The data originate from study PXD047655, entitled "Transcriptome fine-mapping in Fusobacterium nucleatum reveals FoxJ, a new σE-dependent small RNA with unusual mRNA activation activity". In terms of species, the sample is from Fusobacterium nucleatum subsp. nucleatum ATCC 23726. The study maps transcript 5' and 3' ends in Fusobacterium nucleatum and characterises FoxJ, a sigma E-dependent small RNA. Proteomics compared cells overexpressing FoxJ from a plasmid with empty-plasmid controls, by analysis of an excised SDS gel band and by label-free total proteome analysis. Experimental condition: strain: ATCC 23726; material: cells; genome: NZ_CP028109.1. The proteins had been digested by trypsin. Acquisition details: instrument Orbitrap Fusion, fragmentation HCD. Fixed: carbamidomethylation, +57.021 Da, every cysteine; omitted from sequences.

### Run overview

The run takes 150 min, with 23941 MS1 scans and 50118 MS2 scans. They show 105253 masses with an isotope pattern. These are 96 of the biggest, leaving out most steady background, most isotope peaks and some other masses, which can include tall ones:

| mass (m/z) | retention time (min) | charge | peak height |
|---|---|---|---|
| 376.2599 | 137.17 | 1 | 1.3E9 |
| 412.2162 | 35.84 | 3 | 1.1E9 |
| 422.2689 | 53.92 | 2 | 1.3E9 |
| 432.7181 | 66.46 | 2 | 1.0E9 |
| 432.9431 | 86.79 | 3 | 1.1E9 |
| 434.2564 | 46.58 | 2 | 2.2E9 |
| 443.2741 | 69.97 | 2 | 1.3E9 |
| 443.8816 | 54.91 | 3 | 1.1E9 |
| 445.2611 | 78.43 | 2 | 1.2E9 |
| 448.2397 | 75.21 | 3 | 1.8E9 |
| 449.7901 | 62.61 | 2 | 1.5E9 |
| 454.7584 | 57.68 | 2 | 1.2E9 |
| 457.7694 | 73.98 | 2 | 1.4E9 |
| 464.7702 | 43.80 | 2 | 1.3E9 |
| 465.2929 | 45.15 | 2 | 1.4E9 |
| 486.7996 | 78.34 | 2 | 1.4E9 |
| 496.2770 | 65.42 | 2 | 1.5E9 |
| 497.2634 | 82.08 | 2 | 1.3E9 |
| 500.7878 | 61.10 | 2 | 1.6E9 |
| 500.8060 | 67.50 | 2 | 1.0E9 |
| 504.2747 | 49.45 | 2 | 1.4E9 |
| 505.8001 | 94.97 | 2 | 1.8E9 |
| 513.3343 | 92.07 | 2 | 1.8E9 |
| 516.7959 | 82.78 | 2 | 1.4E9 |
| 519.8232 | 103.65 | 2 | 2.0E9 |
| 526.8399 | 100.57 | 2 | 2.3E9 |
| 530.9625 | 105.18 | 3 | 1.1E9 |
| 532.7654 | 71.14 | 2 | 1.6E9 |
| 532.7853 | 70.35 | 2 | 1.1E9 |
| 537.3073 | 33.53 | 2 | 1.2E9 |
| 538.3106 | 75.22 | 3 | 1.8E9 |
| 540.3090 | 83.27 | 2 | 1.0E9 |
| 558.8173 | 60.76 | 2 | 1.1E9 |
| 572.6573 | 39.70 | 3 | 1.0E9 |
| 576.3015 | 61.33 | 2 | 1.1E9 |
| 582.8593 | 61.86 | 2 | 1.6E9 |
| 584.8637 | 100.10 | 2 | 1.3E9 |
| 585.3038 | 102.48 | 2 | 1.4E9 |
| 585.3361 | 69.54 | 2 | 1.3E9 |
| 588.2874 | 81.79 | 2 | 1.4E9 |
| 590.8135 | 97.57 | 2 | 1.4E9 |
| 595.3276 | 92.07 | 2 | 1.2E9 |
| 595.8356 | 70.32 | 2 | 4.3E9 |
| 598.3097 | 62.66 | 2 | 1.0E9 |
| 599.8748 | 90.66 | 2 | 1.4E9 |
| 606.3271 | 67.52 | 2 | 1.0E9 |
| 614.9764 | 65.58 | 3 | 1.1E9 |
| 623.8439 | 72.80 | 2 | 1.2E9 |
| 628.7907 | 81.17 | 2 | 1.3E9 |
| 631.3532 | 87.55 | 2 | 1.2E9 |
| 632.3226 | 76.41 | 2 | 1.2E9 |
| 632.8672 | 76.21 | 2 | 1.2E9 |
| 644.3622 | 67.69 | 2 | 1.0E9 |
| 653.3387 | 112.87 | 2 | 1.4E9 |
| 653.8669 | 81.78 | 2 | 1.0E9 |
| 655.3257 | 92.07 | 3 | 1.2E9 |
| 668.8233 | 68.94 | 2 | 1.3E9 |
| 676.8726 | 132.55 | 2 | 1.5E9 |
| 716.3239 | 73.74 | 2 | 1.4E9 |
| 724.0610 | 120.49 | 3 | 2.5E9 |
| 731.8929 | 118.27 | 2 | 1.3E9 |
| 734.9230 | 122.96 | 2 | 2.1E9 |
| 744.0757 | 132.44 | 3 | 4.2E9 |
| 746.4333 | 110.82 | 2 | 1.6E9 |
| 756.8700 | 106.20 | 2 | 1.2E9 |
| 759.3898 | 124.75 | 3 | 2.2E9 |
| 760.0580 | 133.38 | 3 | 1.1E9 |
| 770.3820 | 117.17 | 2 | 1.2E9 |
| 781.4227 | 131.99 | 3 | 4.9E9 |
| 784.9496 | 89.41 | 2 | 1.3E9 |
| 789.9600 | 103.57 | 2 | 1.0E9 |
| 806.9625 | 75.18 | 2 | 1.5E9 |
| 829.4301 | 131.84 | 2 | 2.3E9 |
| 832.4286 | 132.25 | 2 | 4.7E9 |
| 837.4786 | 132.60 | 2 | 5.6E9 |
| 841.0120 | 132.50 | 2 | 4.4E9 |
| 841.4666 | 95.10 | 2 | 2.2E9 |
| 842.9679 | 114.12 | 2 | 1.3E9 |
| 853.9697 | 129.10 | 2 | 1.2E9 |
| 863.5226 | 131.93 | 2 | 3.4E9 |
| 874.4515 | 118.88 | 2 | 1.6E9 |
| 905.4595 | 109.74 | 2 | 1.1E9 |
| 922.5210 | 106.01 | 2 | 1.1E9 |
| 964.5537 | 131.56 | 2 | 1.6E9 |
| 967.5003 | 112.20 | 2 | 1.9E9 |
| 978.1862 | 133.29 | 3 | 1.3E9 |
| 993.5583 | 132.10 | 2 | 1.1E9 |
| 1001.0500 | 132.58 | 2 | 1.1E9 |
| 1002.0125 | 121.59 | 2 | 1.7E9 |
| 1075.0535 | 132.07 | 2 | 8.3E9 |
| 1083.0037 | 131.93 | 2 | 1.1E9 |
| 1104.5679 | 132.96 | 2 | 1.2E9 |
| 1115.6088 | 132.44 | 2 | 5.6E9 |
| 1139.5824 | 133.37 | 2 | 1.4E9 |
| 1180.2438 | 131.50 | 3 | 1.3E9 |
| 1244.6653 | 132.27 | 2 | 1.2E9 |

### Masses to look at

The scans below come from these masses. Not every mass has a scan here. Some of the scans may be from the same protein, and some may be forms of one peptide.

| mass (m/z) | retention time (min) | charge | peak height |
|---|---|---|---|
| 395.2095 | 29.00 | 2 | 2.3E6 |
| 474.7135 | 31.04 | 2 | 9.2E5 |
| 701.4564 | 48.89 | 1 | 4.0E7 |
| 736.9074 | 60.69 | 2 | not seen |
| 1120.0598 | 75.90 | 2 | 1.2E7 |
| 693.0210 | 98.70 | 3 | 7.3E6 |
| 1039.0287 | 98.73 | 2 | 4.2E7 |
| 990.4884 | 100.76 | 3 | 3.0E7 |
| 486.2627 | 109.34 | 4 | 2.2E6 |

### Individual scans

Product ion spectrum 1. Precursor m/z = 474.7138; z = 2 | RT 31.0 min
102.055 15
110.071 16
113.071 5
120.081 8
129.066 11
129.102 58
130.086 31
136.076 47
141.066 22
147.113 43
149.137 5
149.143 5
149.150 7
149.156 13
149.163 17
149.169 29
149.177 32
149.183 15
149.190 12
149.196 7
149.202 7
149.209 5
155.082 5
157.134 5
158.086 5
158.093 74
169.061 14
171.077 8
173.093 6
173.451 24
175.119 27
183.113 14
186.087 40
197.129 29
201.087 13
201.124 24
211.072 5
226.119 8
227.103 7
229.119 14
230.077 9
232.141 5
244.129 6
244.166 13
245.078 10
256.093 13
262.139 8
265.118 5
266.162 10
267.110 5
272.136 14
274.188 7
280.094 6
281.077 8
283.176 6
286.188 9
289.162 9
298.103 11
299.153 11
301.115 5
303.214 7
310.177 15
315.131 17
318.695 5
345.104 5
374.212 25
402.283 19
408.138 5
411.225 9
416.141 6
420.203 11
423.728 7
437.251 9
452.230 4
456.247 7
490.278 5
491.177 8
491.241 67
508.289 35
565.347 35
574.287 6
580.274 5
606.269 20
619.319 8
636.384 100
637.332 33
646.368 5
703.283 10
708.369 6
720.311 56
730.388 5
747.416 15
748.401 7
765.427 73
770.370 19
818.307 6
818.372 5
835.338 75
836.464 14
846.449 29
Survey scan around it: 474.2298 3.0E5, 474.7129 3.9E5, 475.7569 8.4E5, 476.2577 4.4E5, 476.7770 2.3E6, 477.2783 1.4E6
Call: IDNDAMNR
Match confidence: 99%
Other contenders: none
From: Protein translocase subunit SecD (secD, D5RBP1)
Peak labels: [(175.119, "y1"), (289.162, "y2"), (420.203, "y3"), (491.241, "y4"), (606.269, "y5"), (720.311, "y6"), (835.338, "y7"), (229.119, "b2"), (158.093, "y1-NH3"), (272.136, "y2-NH3"), (703.283, "y6-NH3"), (818.307, "y7-NH3"), (201.124, "a2"), (301.115, "NDA internal"), (345.104, "DND internal"), (416.141, "DNDA internal")]

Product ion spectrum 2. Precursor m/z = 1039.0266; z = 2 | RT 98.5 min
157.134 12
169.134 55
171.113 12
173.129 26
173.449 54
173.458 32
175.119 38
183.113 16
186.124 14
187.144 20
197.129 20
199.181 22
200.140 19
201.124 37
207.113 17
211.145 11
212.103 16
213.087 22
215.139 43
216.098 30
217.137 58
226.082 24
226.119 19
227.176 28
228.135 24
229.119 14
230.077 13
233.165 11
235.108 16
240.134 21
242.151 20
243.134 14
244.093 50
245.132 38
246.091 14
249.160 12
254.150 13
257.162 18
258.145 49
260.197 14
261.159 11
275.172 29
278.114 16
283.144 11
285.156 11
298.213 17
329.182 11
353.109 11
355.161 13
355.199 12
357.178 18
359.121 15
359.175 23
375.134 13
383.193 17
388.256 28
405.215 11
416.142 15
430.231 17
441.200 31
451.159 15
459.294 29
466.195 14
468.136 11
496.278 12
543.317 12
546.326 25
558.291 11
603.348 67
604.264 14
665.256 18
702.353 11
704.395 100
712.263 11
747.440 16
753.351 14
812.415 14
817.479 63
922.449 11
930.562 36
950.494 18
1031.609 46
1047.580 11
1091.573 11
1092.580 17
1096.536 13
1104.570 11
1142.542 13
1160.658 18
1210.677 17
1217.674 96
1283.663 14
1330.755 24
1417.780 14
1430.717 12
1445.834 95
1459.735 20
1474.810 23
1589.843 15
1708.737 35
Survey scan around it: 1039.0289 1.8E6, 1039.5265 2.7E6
Call: LMNEDGSLGETLLTGSALQK
Match confidence: 99%
Other contenders: none
From: Protein translocase subunit SecD (secD, D5RBP1)
Peak labels: [(275.172, "y2"), (388.256, "y3"), (459.294, "y4"), (546.326, "y5"), (603.348, "y6"), (704.395, "y7"), (817.479, "y8"), (930.562, "y9"), (1031.609, "y10"), (1160.658, "y11"), (1217.674, "y12"), (1330.755, "y13"), (1417.780, "y14"), (1474.810, "y15"), (1589.843, "y16"), (245.132, "b2"), (359.175, "b3"), (257.162, "y2-H2O"), (258.145, "y2-NH3"), (217.137, "a2"), (216.098, "GSA internal"), (329.182, "GSAL internal"), (359.121, "NED internal"), (375.134, "MNE internal"), (416.142, "NEDG internal")]

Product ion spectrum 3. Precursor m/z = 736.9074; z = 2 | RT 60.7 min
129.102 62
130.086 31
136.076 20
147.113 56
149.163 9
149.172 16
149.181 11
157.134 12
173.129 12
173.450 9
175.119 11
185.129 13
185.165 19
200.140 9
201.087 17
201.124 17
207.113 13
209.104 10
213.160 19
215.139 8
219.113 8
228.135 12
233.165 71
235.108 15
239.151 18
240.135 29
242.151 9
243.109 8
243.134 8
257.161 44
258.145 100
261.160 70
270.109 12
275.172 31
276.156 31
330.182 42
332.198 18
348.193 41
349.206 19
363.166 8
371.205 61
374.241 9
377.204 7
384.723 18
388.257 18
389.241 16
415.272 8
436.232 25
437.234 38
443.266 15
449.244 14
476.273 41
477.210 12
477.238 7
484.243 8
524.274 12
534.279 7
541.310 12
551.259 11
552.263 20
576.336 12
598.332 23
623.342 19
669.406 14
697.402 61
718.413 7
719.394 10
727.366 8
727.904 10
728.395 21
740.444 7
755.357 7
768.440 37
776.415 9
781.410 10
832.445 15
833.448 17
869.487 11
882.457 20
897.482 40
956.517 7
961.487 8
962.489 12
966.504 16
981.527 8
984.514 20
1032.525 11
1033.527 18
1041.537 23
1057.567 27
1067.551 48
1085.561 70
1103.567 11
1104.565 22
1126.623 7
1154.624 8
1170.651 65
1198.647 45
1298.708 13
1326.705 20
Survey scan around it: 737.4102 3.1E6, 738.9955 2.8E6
Call: RVN[+0.9840]GIGVAESTIQK
Match confidence: 90%
Other contenders: none
From: Protein translocase subunit SecD (secD, D5RBP1)
Peak labels: [(147.113, "y1"), (275.172, "y2"), (388.257, "y3"), (576.336, "y5"), (776.415, "y7"), (371.205, "b3"), (541.310, "b5"), (598.332, "b6"), (697.402, "b7"), (349.206, "b7++"), (768.440, "b8"), (384.723, "b8++"), (897.482, "b9"), (449.244, "b9++"), (984.514, "b10"), (1085.561, "b11"), (1198.647, "b12"), (1326.705, "b13"), (129.102, "y1-H2O"), (130.086, "y1-NH3"), (257.161, "y2-H2O"), (258.145, "y2-NH3"), (1298.708, "y13-H2O"), (239.151, "b2-NH3"), (966.504, "b10-H2O"), (484.243, "b10-NH3++"), (1067.551, "b11-H2O"), (534.279, "b11-H2O++"), (669.406, "a7"), (740.444, "a8"), (869.487, "a9"), (956.517, "a10"), (1057.567, "a11"), (1170.651, "a12"), (727.904, "precursor-H2O++"), (728.395, "precursor-NH3++"), (228.135, "GIG internal")]

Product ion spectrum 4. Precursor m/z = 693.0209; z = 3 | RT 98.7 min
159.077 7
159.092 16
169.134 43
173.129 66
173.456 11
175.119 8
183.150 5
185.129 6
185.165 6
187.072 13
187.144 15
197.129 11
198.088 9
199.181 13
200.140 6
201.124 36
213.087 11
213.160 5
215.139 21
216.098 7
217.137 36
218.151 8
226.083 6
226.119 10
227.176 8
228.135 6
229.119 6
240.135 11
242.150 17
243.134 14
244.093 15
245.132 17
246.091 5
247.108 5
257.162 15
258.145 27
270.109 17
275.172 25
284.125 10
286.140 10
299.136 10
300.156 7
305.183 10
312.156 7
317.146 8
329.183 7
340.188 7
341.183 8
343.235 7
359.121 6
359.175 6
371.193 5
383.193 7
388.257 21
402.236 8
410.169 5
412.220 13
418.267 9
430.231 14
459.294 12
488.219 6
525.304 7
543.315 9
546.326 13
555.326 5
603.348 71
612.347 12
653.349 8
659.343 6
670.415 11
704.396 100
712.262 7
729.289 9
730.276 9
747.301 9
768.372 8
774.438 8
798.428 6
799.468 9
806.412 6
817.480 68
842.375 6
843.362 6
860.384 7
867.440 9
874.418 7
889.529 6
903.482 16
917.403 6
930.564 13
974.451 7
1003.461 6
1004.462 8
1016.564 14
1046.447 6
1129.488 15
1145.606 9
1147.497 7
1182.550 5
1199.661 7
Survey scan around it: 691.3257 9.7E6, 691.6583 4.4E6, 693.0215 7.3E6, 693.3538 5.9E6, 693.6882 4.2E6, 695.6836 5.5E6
The same neutral mass as scan 2, at another charge and at about the same time. The peaks in common include scan 2's y2, y3, y4, y5, y6, y7, y8 and y9.
Call: LMNEDGSLGETLLTGSALQK
Match confidence: 99%
Other contenders: none
From: Protein translocase subunit SecD (secD, D5RBP1)
Peak labels: [(275.172, "y2"), (388.257, "y3"), (459.294, "y4"), (546.326, "y5"), (603.348, "y6"), (704.396, "y7"), (817.480, "y8"), (930.564, "y9"), (245.132, "b2"), (359.175, "b3"), (488.219, "b4"), (747.301, "b7"), (860.384, "b8"), (917.403, "b9"), (1046.447, "b10"), (1147.497, "b11"), (257.162, "y2-H2O"), (258.145, "y2-NH3"), (799.468, "y8-H2O"), (1199.661, "y12-H2O"), (729.289, "b7-H2O"), (730.276, "b7-NH3"), (842.375, "b8-H2O"), (843.362, "b8-NH3"), (1129.488, "b11-H2O"), (217.137, "a2"), (198.088, "GSA-H2O internal"), (216.098, "GSA internal"), (300.156, "LGE internal"), (317.146, "TGSA internal"), (329.183, "GSAL internal"), (359.121, "NED internal")]

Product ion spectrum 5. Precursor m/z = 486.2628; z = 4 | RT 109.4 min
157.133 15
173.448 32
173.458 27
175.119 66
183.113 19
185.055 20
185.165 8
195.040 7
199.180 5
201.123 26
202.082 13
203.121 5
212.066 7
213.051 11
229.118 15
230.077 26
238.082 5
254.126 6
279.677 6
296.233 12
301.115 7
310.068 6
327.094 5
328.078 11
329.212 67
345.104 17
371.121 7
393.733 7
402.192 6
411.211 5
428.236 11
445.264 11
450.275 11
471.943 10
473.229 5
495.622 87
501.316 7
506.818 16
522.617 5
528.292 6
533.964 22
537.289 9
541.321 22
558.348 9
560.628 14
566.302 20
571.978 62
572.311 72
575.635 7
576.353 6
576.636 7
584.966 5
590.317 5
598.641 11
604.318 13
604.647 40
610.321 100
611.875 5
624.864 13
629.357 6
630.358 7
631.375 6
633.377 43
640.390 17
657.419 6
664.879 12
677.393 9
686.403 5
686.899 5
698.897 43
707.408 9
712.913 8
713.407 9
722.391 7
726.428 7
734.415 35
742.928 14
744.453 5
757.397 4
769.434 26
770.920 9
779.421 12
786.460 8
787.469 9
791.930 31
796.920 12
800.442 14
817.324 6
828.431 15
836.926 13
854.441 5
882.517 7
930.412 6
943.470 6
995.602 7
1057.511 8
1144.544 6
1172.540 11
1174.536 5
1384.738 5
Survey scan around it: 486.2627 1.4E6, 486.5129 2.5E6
Call: IDNDAMNRLIEVLNRR
Match confidence: 99%
Other contenders: none
From: Protein translocase subunit SecD (secD, D5RBP1)
Peak labels: [(175.119, "y1"), (445.264, "y3"), (558.348, "y4"), (279.677, "y4++"), (657.419, "y5"), (329.212, "y5++"), (786.460, "y6"), (393.733, "y6++"), (450.275, "y7++"), (506.818, "y8++"), (707.408, "y11++"), (471.943, "y11+++"), (742.928, "y12++"), (495.622, "y12+++"), (800.442, "y13++"), (533.964, "y13+++"), (571.978, "y14+++"), (610.321, "y15+++"), (229.118, "b2"), (930.412, "b8"), (428.236, "y3-NH3"), (541.321, "y4-NH3"), (640.390, "y5-NH3"), (769.434, "y6-NH3"), (882.517, "y7-NH3"), (995.602, "y8-NH3"), (576.353, "y9-NH3++"), (633.377, "y10-NH3++"), (698.897, "y11-NH3++"), (734.415, "y12-NH3++"), (791.930, "y13-NH3++"), (201.123, "a2"), (202.082, "DN-CO internal"), (230.077, "DN internal"), (301.115, "NDA internal"), (345.104, "DND internal"), (402.192, "MNR internal"), (473.229, "AMNR internal"), (572.311, "y14+++ 13C")]

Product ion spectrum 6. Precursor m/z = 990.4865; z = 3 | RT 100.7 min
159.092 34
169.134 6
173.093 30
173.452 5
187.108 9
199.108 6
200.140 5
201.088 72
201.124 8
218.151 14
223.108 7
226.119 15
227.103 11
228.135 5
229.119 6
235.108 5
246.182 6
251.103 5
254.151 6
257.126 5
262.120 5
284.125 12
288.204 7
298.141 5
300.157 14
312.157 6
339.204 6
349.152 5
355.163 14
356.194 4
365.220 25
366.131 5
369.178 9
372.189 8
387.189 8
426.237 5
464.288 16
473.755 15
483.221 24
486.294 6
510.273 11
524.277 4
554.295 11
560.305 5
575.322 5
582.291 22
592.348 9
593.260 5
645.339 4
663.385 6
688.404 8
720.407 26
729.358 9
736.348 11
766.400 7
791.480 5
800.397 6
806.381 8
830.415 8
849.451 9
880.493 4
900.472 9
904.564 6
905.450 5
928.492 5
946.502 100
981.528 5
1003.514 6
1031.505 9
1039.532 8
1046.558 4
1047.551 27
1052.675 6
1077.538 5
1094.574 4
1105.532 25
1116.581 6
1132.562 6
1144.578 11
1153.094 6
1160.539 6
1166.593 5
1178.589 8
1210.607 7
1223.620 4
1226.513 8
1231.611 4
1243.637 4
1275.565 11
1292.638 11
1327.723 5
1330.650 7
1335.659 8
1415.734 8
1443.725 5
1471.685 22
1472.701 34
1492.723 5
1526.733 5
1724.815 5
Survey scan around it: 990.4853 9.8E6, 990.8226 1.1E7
Call: AEVSYDNLGRPQISFNMTPEGAQVFAK
Match confidence: 99%
Other contenders: none
From: Protein translocase subunit SecD (secD, D5RBP1)
Peak labels: [(218.151, "y2"), (365.220, "y3"), (464.288, "y4"), (592.348, "y5"), (663.385, "y6"), (720.407, "y7"), (849.451, "y8"), (946.502, "y9"), (473.755, "y9++"), (1047.551, "y10"), (524.277, "y10++"), (1178.589, "y11"), (1292.638, "y12"), (1526.733, "y14"), (1039.532, "y19++"), (1153.094, "y21++"), (1210.607, "y22++"), (1335.659, "y24++"), (201.088, "b2"), (300.157, "b3"), (387.189, "b4"), (1105.532, "b10"), (1330.650, "b12"), (1443.725, "b13"), (200.140, "y2-H2O"), (201.124, "y2-NH3"), (575.322, "y5-NH3"), (928.492, "y9-H2O"), (1144.578, "y21-NH3++"), (369.178, "b4-H2O"), (830.415, "b15-H2O++"), (173.093, "a2"), (1077.538, "a10"), (1415.734, "a13"), (187.108, "VS internal"), (199.108, "TP internal"), (223.108, "SY-CO internal"), (226.119, "PQ internal"), (227.103, "PE internal"), (228.135, "NL internal"), (229.119, "EV internal"), (235.108, "SF internal"), (251.103, "SY internal"), (257.126, "GAQ internal"), (262.120, "FN internal"), (284.125, "PEG internal"), (339.204, "PQI internal"), (349.152, "SFN internal"), (355.163, "PEGA internal"), (356.194, "GAQV internal"), (366.131, "SYD internal"), (426.237, "PQIS internal"), (483.221, "PEGAQ internal"), (582.291, "PEGAQV internal")]

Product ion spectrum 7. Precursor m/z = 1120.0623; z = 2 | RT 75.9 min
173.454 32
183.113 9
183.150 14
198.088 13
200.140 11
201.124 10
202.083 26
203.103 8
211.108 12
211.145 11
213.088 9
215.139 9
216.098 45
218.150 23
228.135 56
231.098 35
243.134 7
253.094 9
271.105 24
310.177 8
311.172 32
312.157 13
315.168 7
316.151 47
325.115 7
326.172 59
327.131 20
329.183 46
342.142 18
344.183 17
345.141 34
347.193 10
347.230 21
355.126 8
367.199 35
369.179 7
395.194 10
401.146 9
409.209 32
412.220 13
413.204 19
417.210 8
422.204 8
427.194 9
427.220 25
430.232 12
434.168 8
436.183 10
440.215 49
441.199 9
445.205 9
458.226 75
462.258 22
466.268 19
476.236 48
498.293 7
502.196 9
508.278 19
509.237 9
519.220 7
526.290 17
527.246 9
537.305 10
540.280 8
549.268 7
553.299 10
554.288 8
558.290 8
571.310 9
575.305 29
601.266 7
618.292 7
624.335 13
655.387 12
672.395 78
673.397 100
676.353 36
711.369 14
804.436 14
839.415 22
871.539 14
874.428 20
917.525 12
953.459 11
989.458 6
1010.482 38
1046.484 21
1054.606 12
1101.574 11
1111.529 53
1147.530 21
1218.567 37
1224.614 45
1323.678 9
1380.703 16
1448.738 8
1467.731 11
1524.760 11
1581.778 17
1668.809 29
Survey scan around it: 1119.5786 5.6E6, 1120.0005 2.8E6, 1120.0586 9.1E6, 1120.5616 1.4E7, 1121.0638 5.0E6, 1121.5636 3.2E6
Call: INTEISGGSGVITGNYTVEEAK
Match confidence: 99%
Other contenders: none
From: Protein translocase subunit SecD (secD, D5RBP1)
Peak labels: [(218.150, "y2"), (347.193, "y3"), (476.236, "y4"), (575.305, "y5"), (676.353, "y6"), (839.415, "y7"), (953.459, "y8"), (1010.482, "y9"), (1111.529, "y10"), (1224.614, "y11"), (1323.678, "y12"), (1380.703, "y13"), (1467.731, "y14"), (1524.760, "y15"), (1581.778, "y16"), (1668.809, "y17"), (228.135, "b2"), (329.183, "b3"), (458.226, "b4"), (571.310, "b5"), (201.124, "y2-NH3"), (211.108, "b2-NH3"), (311.172, "b3-H2O"), (312.157, "b3-NH3"), (440.215, "b4-H2O"), (441.199, "b4-NH3"), (553.299, "b5-H2O"), (554.288, "b5-NH3"), (200.140, "a2"), (430.232, "a4"), (202.083, "SGG internal"), (315.168, "ISGG internal"), (326.172, "TEI-H2O internal"), (327.131, "NTE-H2O internal"), (344.183, "TEI internal"), (345.141, "NTE internal"), (436.183, "TGNY internal")]

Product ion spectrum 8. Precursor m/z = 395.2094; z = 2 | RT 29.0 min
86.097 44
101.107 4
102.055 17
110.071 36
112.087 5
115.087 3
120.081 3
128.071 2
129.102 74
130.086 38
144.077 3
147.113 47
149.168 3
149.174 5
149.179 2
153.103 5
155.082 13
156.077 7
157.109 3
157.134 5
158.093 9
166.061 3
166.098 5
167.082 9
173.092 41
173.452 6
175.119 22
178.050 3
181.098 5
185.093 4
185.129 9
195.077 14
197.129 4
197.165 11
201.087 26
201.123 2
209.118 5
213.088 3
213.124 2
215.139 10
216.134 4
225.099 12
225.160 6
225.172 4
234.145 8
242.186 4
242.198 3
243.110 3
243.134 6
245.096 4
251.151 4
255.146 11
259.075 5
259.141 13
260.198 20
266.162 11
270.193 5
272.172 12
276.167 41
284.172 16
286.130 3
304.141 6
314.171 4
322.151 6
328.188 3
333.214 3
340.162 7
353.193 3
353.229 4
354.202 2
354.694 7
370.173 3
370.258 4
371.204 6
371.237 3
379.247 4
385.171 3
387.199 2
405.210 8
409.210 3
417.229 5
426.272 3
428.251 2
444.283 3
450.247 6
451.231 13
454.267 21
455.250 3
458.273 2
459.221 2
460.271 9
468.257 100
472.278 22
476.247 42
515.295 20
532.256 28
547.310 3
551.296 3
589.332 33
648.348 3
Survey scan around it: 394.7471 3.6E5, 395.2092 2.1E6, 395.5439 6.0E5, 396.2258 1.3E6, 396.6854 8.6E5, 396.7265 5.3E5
Call: AEIAETR
Match confidence: 98%
Other contenders: none
From: Protein translocase subunit SecD (secD, D5RBP1)
Peak labels: [(175.119, "y1"), (276.167, "y2"), (405.210, "y3"), (476.247, "y4"), (589.332, "y5"), (201.087, "b2"), (314.171, "b3"), (157.109, "y1-H2O"), (158.093, "y1-NH3"), (259.141, "y2-NH3"), (387.199, "y3-H2O"), (459.221, "y4-NH3"), (173.092, "a2"), (86.097, "Imm-L/I"), (102.055, "Imm-E"), (112.087, "Imm-R-NH3")]

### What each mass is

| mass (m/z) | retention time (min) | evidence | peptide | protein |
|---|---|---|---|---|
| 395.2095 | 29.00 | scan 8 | AEIAETR | secD |
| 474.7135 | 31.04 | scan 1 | IDNDAMNR | secD |
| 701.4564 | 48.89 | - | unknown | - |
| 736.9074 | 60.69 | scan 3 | RVN[+0.9840]GIGVAESTIQK | secD |
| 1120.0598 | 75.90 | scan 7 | INTEISGGSGVITGNYTVEEAK | secD |
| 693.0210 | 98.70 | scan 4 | LMNEDGSLGETLLTGSALQK | secD |
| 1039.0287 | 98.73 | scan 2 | LMNEDGSLGETLLTGSALQK | secD |
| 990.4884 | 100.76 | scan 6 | AEVSYDNLGRPQISFNMTPEGAQVFAK | secD |
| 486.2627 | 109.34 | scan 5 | IDNDAMNRLIEVLNRR | secD |

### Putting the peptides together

- Scans 1, 2, 3, 4, 5, 6, 7 and 8: 7 peptides of Protein translocase subunit SecD (secD, D5RBP1). These scans cover residues 54-82, 115-161, 185-206 and 221-227 of its 411 residues.